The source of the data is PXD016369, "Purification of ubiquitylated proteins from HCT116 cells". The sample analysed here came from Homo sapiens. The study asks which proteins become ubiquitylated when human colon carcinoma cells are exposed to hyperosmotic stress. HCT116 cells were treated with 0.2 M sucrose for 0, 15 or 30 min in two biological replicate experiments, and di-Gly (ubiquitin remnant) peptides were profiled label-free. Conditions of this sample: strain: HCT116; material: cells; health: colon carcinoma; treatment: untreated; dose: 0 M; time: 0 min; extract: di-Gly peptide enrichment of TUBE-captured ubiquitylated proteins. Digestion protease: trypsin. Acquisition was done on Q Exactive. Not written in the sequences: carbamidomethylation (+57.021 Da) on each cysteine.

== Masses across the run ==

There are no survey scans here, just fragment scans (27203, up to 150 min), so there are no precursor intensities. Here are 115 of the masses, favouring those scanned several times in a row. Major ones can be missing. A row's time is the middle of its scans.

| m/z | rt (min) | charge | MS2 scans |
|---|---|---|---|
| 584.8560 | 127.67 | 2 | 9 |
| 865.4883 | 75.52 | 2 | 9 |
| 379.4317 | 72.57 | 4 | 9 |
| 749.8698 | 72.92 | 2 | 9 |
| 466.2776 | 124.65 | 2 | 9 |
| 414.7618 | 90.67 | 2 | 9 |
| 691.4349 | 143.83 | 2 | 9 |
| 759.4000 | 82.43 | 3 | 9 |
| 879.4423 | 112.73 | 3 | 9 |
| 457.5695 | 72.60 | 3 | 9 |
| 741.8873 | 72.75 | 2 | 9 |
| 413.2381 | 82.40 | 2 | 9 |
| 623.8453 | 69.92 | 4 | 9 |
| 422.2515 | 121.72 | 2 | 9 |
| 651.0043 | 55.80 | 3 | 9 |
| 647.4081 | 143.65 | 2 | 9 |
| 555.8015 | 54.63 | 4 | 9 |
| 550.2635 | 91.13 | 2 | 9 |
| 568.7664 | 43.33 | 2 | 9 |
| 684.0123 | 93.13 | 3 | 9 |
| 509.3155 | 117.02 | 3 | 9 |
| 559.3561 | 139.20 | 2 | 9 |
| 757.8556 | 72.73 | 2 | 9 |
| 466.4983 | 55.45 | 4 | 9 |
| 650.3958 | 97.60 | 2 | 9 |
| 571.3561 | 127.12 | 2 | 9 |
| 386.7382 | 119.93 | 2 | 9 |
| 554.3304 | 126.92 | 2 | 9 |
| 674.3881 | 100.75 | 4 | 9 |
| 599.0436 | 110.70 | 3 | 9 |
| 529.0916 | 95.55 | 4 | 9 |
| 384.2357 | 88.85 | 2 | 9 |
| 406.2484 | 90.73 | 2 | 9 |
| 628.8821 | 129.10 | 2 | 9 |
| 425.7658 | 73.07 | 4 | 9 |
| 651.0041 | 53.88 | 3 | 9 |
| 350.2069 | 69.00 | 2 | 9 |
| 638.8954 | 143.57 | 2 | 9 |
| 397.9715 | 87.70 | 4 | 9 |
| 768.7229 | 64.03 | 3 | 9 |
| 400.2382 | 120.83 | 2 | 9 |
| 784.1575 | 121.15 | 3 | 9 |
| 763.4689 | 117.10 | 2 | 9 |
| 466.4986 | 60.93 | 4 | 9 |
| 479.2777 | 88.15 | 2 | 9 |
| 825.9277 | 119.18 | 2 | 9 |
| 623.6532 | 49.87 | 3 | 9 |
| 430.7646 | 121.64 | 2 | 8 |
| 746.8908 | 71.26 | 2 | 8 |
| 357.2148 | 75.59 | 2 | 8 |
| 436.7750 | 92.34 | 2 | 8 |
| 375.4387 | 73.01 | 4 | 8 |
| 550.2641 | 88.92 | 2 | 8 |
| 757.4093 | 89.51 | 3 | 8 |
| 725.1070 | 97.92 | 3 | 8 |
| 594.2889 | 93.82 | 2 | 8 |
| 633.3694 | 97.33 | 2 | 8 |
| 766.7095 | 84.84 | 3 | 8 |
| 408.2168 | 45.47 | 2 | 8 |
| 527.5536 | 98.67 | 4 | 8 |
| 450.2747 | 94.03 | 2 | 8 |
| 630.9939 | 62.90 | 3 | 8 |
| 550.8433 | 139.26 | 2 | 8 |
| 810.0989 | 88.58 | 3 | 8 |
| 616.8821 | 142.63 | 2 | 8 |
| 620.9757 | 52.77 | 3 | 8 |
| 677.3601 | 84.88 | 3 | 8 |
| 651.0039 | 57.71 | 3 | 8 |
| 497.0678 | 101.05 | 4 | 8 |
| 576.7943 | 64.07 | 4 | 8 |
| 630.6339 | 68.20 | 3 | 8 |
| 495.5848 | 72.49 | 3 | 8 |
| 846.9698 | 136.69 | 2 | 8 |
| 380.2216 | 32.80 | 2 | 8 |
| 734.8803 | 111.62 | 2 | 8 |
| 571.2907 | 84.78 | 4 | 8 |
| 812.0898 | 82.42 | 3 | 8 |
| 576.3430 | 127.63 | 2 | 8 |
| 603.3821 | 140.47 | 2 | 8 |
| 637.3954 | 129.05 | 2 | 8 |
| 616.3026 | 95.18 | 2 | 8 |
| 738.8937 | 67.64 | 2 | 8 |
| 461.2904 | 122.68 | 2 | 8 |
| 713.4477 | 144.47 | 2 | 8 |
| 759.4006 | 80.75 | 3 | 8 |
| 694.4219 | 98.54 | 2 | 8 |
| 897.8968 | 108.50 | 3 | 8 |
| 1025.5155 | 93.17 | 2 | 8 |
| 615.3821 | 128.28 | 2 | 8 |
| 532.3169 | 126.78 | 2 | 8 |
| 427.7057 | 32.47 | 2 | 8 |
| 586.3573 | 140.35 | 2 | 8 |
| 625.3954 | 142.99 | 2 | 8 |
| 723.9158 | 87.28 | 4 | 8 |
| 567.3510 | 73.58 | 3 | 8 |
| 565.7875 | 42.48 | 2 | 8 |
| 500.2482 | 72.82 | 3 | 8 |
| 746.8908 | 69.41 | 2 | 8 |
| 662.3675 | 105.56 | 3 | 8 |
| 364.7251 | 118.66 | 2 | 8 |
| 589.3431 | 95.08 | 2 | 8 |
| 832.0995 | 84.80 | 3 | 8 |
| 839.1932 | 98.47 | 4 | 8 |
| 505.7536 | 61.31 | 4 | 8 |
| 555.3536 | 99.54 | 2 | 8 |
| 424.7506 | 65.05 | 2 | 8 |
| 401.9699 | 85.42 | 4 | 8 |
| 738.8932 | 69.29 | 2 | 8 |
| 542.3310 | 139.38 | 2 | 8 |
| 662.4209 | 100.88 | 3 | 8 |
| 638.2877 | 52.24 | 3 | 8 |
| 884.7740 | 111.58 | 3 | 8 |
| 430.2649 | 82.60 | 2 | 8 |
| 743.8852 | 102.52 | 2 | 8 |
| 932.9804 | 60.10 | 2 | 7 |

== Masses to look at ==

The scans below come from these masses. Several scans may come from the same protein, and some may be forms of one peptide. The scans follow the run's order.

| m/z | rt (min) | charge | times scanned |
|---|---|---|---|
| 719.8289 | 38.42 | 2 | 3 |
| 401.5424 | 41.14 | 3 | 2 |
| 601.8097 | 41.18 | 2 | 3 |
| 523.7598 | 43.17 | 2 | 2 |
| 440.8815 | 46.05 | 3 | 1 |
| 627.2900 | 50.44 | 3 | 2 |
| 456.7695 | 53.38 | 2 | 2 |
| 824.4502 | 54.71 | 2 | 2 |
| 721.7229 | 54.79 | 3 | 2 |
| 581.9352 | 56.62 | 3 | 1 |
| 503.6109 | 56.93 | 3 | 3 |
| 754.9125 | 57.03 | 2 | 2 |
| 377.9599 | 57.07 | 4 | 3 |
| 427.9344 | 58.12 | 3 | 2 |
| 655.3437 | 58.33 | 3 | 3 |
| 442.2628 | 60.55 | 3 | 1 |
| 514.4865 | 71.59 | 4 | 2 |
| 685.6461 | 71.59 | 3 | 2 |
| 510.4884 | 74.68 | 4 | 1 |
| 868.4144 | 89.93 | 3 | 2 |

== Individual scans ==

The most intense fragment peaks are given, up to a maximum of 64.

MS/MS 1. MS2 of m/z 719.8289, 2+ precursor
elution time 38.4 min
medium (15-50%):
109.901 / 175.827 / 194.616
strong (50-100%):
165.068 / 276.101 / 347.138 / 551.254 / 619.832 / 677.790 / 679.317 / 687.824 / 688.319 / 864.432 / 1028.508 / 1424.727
Fragment annotation: 551.254 y5+; 864.432 y7+ +AK(+114.04); 276.101 b2+ +M(+15.99)Q; 347.138 b3+ +A
Candidates, best first:
1) M(+15.99)QANNAK(+114.04)AM(+15.99)SAR	fairly high
From: Large ribosomal subunit protein eL29 (RPL29, P47914)

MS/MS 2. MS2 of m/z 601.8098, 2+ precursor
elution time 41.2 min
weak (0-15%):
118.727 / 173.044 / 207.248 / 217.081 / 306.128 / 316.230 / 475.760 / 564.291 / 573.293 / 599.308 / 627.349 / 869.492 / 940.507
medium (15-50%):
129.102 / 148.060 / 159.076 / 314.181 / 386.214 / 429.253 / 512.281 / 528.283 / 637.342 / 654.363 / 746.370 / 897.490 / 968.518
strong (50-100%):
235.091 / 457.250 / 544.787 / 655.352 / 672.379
Fragment annotation: 148.060 y1+ +E; 235.091 y2+ +S; 306.128 y3+ +A; 746.370 y6+ +PTK(+114.04); 386.214 b3+ +RTQ; 457.250 b4+ +A; 655.352 b6+ +PT; 897.490 b7+ +K(+114.04); 968.518 b8+ +A; 528.283 b9++ +S; 217.081 y2-H2O+; 637.342 b6-H2O+; 475.760 b8-H2O++; 429.253 a4+; 869.492 a7+; 159.076 int AS; 314.181 int K(+114.04)A; 512.281 int APTK(+114.04)
Candidates, best first:
1) RTQAPTK(+114.04)ASE	high
From: Large ribosomal subunit protein eL29 (RPL29, P47914)

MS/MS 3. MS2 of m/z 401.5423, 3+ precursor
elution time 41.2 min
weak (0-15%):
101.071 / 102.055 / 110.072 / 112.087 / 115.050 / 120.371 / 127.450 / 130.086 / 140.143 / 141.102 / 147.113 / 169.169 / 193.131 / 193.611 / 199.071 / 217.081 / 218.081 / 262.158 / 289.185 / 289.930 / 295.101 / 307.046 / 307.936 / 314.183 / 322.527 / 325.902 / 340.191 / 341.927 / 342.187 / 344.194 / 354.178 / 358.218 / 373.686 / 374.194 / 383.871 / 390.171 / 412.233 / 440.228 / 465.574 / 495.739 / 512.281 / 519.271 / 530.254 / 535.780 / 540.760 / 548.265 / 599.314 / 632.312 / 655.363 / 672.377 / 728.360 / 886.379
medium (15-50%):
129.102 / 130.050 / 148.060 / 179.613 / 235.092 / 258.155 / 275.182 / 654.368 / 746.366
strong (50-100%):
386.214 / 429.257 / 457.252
Same neutral mass as scan 2, at another charge and at about the same time. Recurring here: that scan's b3+, b4+, y1+, y2+ and y6+.
Fragment annotation: 148.060 y1+ +E; 235.092 y2+ +S; 548.265 y4+ +K(+114.04)A; 746.366 y6+ +PT; 373.686 y6++; 258.155 b2+ +RT; 386.214 b3+ +Q; 193.611 b3++; 457.252 b4+ +A; 130.050 y1-H2O+; 217.081 y2-H2O+; 530.254 y4-H2O+; 728.360 y6-H2O+; 440.228 b4-NH3+; 519.271 b9-H2O++; 358.218 a3+; 429.257 a4+; 314.183 int K(+114.04)A; 344.194 int TK(+114.04); 512.281 int APTK(+114.04); 599.314 int PTK(+114.04)AS; 101.071 imm(Q); 102.055 imm(E); 112.087 imm(R-NH3)
Candidates, best first:
1) RTQAPTK(+114.04)ASE	high
From: Large ribosomal subunit protein eL29 (RPL29, P47914)

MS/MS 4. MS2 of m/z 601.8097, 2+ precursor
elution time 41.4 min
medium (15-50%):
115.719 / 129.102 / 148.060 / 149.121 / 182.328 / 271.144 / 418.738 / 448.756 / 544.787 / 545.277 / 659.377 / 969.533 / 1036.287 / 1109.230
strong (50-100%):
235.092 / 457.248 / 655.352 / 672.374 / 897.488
The same precursor as scan 2 and at about the same time. The peaks in common include that scan's b4+, b6+, b7+, y1+ and y2+.
Fragment annotation: 148.060 y1+ +E; 235.092 y2+ +S; 457.248 b4+; 655.352 b6+ +PT; 897.488 b7+ +K(+114.04)
Candidates, best first:
1) RTQAPTK(+114.04)ASE	high
From: Large ribosomal subunit protein eL29 (RPL29, P47914)

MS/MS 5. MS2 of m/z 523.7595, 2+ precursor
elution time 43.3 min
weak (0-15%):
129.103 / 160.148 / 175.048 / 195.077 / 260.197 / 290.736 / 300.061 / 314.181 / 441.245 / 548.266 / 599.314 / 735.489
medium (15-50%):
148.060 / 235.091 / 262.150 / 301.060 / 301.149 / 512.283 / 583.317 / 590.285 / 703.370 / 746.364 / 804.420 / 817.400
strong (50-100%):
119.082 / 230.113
Relative to scan 4, the neutral mass is about 156.10 Da lighter. Recurring here: scan 4's y1+ and y2+. Moved by the same mass: scan 4's b4+ to 301.149 (b3+ here).
Fragment annotation: 148.060 y1+ +E; 235.091 y2+ +S; 548.266 y4+ +K(+114.04)A; 746.364 y6+ +PT; 817.400 y7+ +A; 230.113 b2+ +TQ; 301.149 b3+ +A; 314.181 int K(+114.04)A; 441.245 int PTK(+114.04); 512.283 int APTK(+114.04); 599.314 int PTK(+114.04)AS
Candidates, best first:
1) TQAPTK(+114.04)ASE	high
From: Large ribosomal subunit protein eL29 (RPL29, P47914)

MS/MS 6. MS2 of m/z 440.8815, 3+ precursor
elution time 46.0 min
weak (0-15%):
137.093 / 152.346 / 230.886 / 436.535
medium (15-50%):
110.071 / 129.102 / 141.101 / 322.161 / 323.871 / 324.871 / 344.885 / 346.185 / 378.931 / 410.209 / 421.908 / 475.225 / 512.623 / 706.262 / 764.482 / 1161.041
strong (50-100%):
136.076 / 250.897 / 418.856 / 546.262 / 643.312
Fragment annotation: 346.185 y3+ +GNR; 475.225 y4+ +E; 546.262 y5+ +A; 643.312 y6+ +P; 322.161 y6++; 136.076 imm(Y)
Candidates, best first:
1) NSK(+114.04)YAPAEGNR	fairly high
From: E3 ubiquitin-protein ligase UHRF1 (UHRF1, Q96T88)

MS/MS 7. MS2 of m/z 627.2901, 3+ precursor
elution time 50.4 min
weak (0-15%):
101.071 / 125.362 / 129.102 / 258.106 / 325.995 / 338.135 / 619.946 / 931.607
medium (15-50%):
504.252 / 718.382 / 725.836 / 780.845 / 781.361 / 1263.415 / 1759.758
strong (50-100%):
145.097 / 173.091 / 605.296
Fragment annotation: 504.252 y4+; 605.296 y5+ +T; 718.382 y6+ +L; 725.836 y11++; 173.091 b2+ +TA; 145.097 a2+; 258.106 int EQ; 101.071 imm(Q)
Candidates, best first:
1) TAEQSCDQK(+114.04)LTNTNR	fairly high
From: E3 ubiquitin-protein ligase UHRF1 (UHRF1, Q96T88)

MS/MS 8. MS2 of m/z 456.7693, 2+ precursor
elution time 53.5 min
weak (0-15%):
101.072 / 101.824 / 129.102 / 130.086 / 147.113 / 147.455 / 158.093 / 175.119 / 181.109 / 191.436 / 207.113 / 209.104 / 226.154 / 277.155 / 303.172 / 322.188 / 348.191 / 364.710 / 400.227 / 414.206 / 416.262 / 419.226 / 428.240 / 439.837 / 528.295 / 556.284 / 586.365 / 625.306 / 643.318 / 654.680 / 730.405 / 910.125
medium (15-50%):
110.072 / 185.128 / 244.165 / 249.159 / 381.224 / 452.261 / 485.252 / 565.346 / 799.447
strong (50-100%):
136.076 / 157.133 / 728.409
Fragment annotation: 147.113 y1+ +K; 244.165 y2+ +P; 381.224 y3+ +H; 452.261 y4+ +A; 565.346 y5+ +I; 728.409 y6+ +Y; 364.710 y6++; 799.447 y7+ +A; 400.227 y7++; 185.128 b2+ +LA; 348.191 b3+ +Y; 129.102 y1-H2O+; 130.086 y1-NH3+; 226.154 y2-H2O+; 157.133 a2+; 181.109 int AH-CO; 209.104 int AH; 249.159 int YI-CO; 277.155 int YI; 322.188 int IAH; 419.226 int AYIA; 485.252 int YIAH; 110.072 imm(H); 136.076 imm(Y)
Candidates, best first:
1) LAYIAHPK	high
From: Large ribosomal subunit protein eL29 (RPL29, P47914)

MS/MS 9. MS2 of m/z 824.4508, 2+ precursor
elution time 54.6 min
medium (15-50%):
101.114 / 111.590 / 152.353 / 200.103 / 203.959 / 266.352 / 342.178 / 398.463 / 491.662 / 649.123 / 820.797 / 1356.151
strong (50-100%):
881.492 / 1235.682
Fragment annotation: 881.492 y7+; 1235.682 y11+; 200.103 b2+ +AQ; 342.178 b4+ +AA
Candidates, best first:
1) AQAAAPASVPAQAPK(+114.04)R	fairly high
From: Large ribosomal subunit protein eL29 (RPL29, P47914)

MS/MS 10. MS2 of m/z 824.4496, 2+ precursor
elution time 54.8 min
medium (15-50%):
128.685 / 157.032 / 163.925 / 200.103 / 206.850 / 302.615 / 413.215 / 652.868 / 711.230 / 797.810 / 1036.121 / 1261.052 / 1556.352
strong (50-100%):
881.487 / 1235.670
Same precursor as scan 9 and at about the same time. Recurring here: that scan's b2+, y7+ and y11+.
Fragment annotation: 881.487 y7+; 1235.670 y11+; 200.103 b2+ +AQ; 413.215 b5+ +AAA
Candidates, best first:
1) AQAAAPASVPAQAPK(+114.04)R	low
From: Large ribosomal subunit protein eL29 (RPL29, P47914), if the peptide is right

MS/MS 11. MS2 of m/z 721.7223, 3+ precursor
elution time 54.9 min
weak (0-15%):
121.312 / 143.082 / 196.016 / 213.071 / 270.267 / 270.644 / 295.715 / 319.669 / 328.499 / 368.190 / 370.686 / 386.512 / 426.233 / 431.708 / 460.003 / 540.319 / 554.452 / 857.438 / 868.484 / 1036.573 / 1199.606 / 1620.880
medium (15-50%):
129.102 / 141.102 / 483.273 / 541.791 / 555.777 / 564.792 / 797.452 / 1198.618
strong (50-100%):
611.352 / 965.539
Fragment annotation: 611.352 y6+; 797.452 y8+ +SV; 868.484 y9+ +A; 965.539 y10+ +P; 483.273 y10++; 1036.573 y11+ +A; 857.438 b7+; 1198.618 b11+; 129.102 y1-H2O+; 426.233 y4-NH3+; 555.777 b10-NH3++; 143.082 int AA; 368.190 int PAQA
Candidates, best first:
1) AKDQTK(+114.04)AQAAAPASVPAQAPK	low
2) AK(+114.04)DQTKAQAAAPASVPAQAPK	very low
The peaks do not settle the modification site.
From: Large ribosomal subunit protein eL29 (RPL29, P47914)

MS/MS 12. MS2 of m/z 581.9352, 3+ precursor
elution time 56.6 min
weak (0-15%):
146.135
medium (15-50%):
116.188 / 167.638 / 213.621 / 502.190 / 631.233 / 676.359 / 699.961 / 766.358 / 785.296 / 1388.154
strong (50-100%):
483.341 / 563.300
Fragment annotation: 676.359 y5+; 502.190 b4+; 631.233 b5+ +E; 785.296 b7+ +PG
Candidates, best first:
1) RDDDEPGPWTK(+114.04)EGK	medium
2) RDDDEPGPWTKEGK(+114.04)	very low
The peaks do not settle the modification site.
From: E3 ubiquitin-protein ligase UHRF1 (UHRF1, Q96T88)

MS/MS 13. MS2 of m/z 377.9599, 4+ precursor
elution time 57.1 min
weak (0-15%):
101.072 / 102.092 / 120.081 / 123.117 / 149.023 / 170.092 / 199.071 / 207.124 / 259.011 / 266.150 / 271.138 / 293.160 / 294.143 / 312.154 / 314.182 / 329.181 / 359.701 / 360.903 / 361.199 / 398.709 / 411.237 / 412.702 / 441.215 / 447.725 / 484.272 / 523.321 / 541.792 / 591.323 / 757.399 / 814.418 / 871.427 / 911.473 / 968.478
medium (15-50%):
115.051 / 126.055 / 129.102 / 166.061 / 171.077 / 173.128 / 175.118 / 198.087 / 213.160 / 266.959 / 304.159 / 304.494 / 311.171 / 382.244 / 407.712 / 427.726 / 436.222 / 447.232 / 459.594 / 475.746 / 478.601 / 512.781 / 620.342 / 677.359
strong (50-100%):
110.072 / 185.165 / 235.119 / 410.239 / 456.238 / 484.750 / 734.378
Fragment annotation: 175.118 y1+ +R; 304.159 y2+ +E; 734.378 y5+ +STK(+114.04); 871.427 y6+ +H; 436.222 y6++; 968.478 y7+ +P; 484.750 y7++; 361.199 y8+++ +L; 329.181 b3+ +QSL; 475.746 y7-H2O++; 198.087 b2-H2O+; 199.071 b2-NH3+; 311.171 b3-H2O+; 312.154 b3-NH3+; 410.239 b4-H2O+; 523.321 b5-H2O+; 101.072 a1+; 110.072 imm(H)
Candidates, best first:
1) QSLVLPHSTK(+114.04)ER	high
From: E3 ubiquitin-protein ligase UHRF1 (UHRF1, Q96T88)

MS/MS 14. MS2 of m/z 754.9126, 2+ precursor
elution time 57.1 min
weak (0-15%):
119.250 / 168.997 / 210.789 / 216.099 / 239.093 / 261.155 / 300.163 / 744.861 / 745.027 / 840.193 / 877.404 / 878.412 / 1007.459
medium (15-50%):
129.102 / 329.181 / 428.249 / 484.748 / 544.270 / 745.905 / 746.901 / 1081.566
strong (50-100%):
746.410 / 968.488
Same neutral mass as scan 13, at another charge and at about the same time. Shared peaks include that scan's b3+, y7+ and y7++.
Fragment annotation: 968.488 y7+; 484.748 y7++; 1081.566 y8+ +L; 216.099 b2+ +QS; 329.181 b3+ +L; 428.249 b4+ +V; 745.905 p-H2O++
Candidates, best first:
1) QSLVLPHSTK(+114.04)ER	fairly high
From: E3 ubiquitin-protein ligase UHRF1 (UHRF1, Q96T88)

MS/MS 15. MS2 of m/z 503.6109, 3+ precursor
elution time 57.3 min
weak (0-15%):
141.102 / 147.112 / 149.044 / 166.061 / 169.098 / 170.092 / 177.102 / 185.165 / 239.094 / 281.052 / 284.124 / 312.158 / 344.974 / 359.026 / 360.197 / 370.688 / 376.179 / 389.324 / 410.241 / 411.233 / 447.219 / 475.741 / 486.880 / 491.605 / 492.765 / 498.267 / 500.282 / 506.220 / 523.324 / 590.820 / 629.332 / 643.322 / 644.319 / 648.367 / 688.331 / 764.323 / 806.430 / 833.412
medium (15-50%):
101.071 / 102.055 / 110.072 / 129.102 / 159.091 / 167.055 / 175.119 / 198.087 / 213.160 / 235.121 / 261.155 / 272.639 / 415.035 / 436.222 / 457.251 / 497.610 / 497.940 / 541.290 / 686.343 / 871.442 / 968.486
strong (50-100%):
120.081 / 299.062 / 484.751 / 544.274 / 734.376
Same neutral mass as scan 13, at another charge and at about the same time. The peaks in common include that scan's y1+, y5+, y6+, y6++, y7+ and y7++.
Fragment annotation: 175.119 y1+ +R; 734.376 y5+; 871.442 y6+ +H; 436.222 y6++; 968.486 y7+ +P; 484.751 y7++; 541.290 y8++ +L; 590.820 y9++ +V; 629.332 y4-H2O+; 475.741 y7-H2O++; 198.087 b2-H2O+; 312.158 b3-NH3+; 410.241 b4-H2O+; 523.324 b5-H2O+; 101.071 a1+; 497.610 p-H2O+++; 497.940 p-NH3+++; 102.055 imm(E); 110.072 imm(H)
Candidates, best first:
1) QSLVLPHSTK(+114.04)ER	high
From: E3 ubiquitin-protein ligase UHRF1 (UHRF1, Q96T88)

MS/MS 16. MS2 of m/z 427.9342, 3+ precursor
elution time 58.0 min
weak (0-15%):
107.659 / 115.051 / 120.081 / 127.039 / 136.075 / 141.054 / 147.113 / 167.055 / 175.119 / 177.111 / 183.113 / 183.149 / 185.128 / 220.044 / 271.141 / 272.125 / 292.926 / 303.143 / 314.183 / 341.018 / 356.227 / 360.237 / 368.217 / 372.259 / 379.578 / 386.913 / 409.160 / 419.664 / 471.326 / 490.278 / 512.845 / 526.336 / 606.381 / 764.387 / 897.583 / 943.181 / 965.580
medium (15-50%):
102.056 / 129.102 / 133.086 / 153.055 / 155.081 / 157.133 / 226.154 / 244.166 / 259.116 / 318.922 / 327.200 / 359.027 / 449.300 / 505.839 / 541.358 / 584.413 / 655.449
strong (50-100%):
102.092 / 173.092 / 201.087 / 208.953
Fragment annotation: 147.113 y1+ +K; 244.166 y2+ +P; 372.259 y3+ +K; 471.326 y4+ +V; 584.413 y5+ +L; 655.449 y6+ +A; 897.583 y7+ +K(+114.04); 449.300 y7++; 505.839 y8++ +I; 541.358 y9++ +A; 201.087 b2+ +AE; 272.125 b3+ +A; 129.102 y1-H2O+; 226.154 y2-H2O+; 173.092 a2+; 526.336 int K(+114.04)ALV; 102.056 imm(E)
Candidates, best first:
1) AEAIK(+114.04)ALVKPK	high
From: Large ribosomal subunit protein eL29 (RPL29, P47914)

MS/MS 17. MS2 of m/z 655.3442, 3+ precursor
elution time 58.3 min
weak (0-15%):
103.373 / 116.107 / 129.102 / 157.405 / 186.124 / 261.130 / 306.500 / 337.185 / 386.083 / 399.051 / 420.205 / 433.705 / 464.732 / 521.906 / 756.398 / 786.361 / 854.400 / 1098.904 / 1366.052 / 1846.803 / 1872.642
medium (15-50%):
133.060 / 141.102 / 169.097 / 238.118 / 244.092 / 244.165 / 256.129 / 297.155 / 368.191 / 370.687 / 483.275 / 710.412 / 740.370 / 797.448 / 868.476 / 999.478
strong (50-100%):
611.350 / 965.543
Fragment annotation: 244.165 y2+ +PK; 611.350 y6+; 710.412 y7+ +V; 797.448 y8+ +S; 868.476 y9+ +A; 965.543 y10+ +P; 483.275 y10++; 244.092 b2+ +DQ; 786.361 b6+; 464.732 b8++ +AA; 999.478 b9+ +A; 129.102 y1-H2O+; 420.205 b7-H2O++; 141.102 int AP-CO; 169.097 int AP; 238.118 int PAS-H2O; 256.129 int PAS; 297.155 int PAQ; 368.191 int PAQA
Candidates, best first:
1) DQTK(+114.04)AQAAAPASVPAQAPK	high
From: Large ribosomal subunit protein eL29 (RPL29, P47914)

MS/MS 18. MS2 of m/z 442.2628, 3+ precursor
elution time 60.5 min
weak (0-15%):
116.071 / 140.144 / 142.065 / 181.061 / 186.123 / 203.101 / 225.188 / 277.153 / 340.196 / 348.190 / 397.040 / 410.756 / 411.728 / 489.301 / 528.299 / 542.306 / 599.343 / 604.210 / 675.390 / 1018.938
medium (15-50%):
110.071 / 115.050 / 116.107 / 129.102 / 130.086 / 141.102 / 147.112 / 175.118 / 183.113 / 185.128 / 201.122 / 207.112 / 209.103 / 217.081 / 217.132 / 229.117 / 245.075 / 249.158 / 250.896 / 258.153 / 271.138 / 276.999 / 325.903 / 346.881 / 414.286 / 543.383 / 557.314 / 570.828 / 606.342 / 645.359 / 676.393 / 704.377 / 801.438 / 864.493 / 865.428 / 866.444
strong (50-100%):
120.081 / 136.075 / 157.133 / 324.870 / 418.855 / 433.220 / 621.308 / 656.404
Against scan 8, the neutral mass is about 412.24 Da heavier. Shared peaks include scan 8's b2+, b3+ and y1+. Moved by the same mass, divided by the ion's charge: that scan's y2+ to 656.404 (y5+ here), y4+ to 864.493 (y7+ here), y6++ to 570.828 (y9++ here), y7++ to 606.342 (y10++ here).
Fragment annotation: 147.112 y1+ +K; 656.404 y5+; 864.493 y7+ +AH; 489.301 y8++ +I; 570.828 y9++ +Y; 606.342 y10++ +A; 185.128 b2+ +LA; 348.190 b3+ +Y; 129.102 y1-H2O+; 130.086 y1-NH3+; 186.123 y2-H2O+; 157.133 a2+; 110.071 imm(H); 136.075 imm(Y)
Candidates, best first:
1) LAYIAHPK(+114.04)LGK	high
From: Large ribosomal subunit protein eL29 (RPL29, P47914)

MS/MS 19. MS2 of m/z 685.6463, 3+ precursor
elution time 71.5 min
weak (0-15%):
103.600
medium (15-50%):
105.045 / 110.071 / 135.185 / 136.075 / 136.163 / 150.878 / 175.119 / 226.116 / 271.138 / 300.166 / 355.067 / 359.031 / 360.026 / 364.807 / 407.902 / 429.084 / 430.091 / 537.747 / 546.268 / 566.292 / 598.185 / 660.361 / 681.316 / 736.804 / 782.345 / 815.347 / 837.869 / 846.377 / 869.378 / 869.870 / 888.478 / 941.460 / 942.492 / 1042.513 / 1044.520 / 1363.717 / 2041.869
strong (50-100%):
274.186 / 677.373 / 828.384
Fragment annotation: 175.119 y1+ +R; 274.186 y2+ +V; 566.292 y4+ +YE; 681.316 y5+ +D; 828.384 y6+ +F; 941.460 y7+ +L; 1042.513 y8+ +T; 300.166 b2+ +GK(+114.04); 869.378 y14-H2O++; 869.870 y14-NH3++; 736.804 b12-NH3++; 110.071 imm(H); 136.075 imm(Y)
Candidates, best first:
1) GK(+114.04)QM(+15.99)EDGHTLFDYEVR	high
From: E3 ubiquitin-protein ligase UHRF1 (UHRF1, Q96T88)

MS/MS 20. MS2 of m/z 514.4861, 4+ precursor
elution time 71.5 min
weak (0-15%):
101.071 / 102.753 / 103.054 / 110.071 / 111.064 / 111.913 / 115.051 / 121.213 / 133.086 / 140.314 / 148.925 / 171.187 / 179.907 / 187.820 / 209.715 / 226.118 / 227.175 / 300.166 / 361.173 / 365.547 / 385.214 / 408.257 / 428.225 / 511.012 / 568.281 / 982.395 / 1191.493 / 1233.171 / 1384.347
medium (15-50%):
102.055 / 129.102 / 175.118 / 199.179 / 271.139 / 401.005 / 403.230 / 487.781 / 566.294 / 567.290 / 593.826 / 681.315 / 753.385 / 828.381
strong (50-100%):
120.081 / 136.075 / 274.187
Same neutral mass as scan 19, in a different charge state and at about the same time. The peaks in common include that scan's b2+, y1+, y2+, y4+, y5+ and y6+.
Fragment annotation: 175.118 y1+ +R; 274.187 y2+ +V; 403.230 y3+ +E; 566.294 y4+ +Y; 681.315 y5+ +D; 828.381 y6+ +F; 300.166 b2+ +GK(+114.04); 428.225 b3+ +Q; 385.214 y3-H2O+; 101.071 imm(Q); 102.055 imm(E); 110.071 imm(H); 120.081 imm(F); 136.075 imm(Y)
Candidates, best first:
1) GK(+114.04)QM(+15.99)EDGHTLFDYEVR	high
From: E3 ubiquitin-protein ligase UHRF1 (UHRF1, Q96T88)

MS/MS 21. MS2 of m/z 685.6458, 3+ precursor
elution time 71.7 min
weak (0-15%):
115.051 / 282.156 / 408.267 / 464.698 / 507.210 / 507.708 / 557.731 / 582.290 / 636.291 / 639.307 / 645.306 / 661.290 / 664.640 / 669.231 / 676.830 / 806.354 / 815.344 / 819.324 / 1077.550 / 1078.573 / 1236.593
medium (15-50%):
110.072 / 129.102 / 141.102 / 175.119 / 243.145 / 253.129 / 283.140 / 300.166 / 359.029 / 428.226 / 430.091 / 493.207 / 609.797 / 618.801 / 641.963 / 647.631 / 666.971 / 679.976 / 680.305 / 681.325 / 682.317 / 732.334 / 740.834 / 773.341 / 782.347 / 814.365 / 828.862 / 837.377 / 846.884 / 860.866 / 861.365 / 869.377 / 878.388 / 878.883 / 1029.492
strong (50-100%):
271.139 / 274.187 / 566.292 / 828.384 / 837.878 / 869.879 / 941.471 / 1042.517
The same neutral mass as scan 20, at another charge and at about the same time. Recurring here: that scan's b2+, b3+, y1+, y2+, y4+, y5+ and y6+.
Fragment annotation: 175.119 y1+ +R; 274.187 y2+ +V; 566.292 y4+ +YE; 681.325 y5+ +D; 828.384 y6+ +F; 941.471 y7+ +L; 1042.517 y8+ +T; 1236.593 y10+ +GH; 618.801 y10++; 740.834 y12++ +ED; 814.365 y13++ +M(+15.99); 878.388 y14++ +Q; 300.166 b2+ +GK(+114.04); 428.226 b3+ +Q; 819.324 b6+ +M(+15.99)ED; 507.210 b8++ +GH; 557.731 b9++ +T; 609.797 y10-H2O++; 732.334 y12-NH3++; 869.377 y14-H2O++; 869.879 y14-NH3++; 282.156 b2-H2O+; 283.140 b2-NH3+; 679.976 p-NH3+++; 110.072 imm(H); 507.708 b8++ isotope; 680.305 p-NH3+++ isotope; 878.883 y14++ isotope
Candidates, best first:
1) GK(+114.04)QM(+15.99)EDGHTLFDYEVR	high
From: E3 ubiquitin-protein ligase UHRF1 (UHRF1, Q96T88)

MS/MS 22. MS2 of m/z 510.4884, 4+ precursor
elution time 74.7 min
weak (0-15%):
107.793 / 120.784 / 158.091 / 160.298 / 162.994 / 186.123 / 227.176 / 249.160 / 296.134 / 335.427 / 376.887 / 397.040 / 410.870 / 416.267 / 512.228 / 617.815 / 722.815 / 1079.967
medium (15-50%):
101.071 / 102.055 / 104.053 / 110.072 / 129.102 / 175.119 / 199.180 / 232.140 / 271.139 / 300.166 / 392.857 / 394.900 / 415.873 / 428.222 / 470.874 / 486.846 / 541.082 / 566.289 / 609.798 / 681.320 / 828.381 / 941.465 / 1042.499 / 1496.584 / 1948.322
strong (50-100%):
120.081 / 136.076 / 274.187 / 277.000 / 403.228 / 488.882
Compared with scan 20, the neutral mass is about 15.99 Da lighter. Recurring here: that scan's b2+, b3+, y1+, y2+, y3+, y4+, y5+ and y6+.
Fragment annotation: 175.119 y1+ +R; 274.187 y2+ +V; 403.228 y3+ +E; 566.289 y4+ +Y; 681.320 y5+ +D; 828.381 y6+ +F; 941.465 y7+ +L; 1042.499 y8+ +T; 300.166 b2+ +GK(+114.04); 428.222 b3+ +Q; 158.091 y1-NH3+; 609.798 y10-H2O++; 296.134 int GHT; 101.071 imm(Q); 102.055 imm(E); 104.053 imm(M); 110.072 imm(H); 120.081 imm(F); 136.076 imm(Y)
Candidates, best first:
1) GK(+114.04)QMEDGHTLFDYEVR	high
From: E3 ubiquitin-protein ligase UHRF1 (UHRF1, Q96T88)

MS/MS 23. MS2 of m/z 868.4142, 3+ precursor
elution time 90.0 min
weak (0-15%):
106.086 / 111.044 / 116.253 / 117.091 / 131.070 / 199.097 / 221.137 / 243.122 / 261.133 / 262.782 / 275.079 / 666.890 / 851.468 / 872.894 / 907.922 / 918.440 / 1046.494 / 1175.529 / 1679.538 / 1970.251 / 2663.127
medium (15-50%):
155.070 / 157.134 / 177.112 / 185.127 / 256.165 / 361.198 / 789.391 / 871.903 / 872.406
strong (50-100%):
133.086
Fragment annotation: 361.198 y2+ +WR; 789.391 y5+ +AK(+114.04)D; 918.440 y6+ +E; 1046.494 y8+ +GA; 1175.529 y9+ +E; 871.903 y14++; 185.127 b2+ +AL; 256.165 b3+ +A; 157.134 a2+; 872.406 y14++ isotope
Candidates, best first:
1) ALALNCFAPINDQEGAEAK(+114.04)DWR	fairly high
From: E3 ubiquitin-protein ligase UHRF1 (UHRF1, Q96T88)

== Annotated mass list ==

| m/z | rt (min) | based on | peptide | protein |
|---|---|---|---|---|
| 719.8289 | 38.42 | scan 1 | M(+15.99)QANNAK(+114.04)AM(+15.99)SAR | RPL29 |
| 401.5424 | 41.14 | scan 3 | RTQAPTK(+114.04)ASE | RPL29 |
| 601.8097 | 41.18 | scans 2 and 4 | RTQAPTK(+114.04)ASE | RPL29 |
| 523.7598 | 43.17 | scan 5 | TQAPTK(+114.04)ASE | RPL29 |
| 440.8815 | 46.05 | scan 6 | NSK(+114.04)YAPAEGNR | UHRF1 |
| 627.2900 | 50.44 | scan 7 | TAEQSCDQK(+114.04)LTNTNR | UHRF1 |
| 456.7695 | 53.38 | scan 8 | LAYIAHPK | RPL29 |
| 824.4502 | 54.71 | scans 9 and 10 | AQAAAPASVPAQAPK(+114.04)R | RPL29 |
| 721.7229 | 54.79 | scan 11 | AKDQTK(+114.04)AQAAAPASVPAQAPK (site uncertain) | RPL29 |
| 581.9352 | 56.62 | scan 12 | RDDDEPGPWTK(+114.04)EGK (site uncertain) | UHRF1 |
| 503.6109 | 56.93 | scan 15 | QSLVLPHSTK(+114.04)ER | UHRF1 |
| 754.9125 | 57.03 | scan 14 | QSLVLPHSTK(+114.04)ER | UHRF1 |
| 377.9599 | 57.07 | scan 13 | QSLVLPHSTK(+114.04)ER | UHRF1 |
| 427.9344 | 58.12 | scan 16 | AEAIK(+114.04)ALVKPK | RPL29 |
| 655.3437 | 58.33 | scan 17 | DQTK(+114.04)AQAAAPASVPAQAPK | RPL29 |
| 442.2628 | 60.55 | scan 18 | LAYIAHPK(+114.04)LGK | RPL29 |
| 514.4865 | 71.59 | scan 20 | GK(+114.04)QM(+15.99)EDGHTLFDYEVR | UHRF1 |
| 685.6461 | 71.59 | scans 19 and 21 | GK(+114.04)QM(+15.99)EDGHTLFDYEVR | UHRF1 |
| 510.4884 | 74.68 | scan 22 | GK(+114.04)QMEDGHTLFDYEVR | UHRF1 |
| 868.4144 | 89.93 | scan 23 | ALALNCFAPINDQEGAEAK(+114.04)DWR | UHRF1 |

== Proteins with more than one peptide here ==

- Scans 1, 2, 3, 4, 5, 8, 9, 11, 16, 17 and 18: 9 peptides of Large ribosomal subunit protein eL29 (RPL29, P47914). These scans cover residues 57-79, 96-106 and 129-159 of its 159 residues. Scan 10 may belong here too.
- Scans 6, 7, 12, 13, 14, 15, 19, 20, 21, 22 and 23: 6 peptides of E3 ubiquitin-protein ligase UHRF1 (UHRF1, Q96T88). These scans cover residues 49-64, 75-86, 492-528, 544-554 and 582-595 of its 793 residues.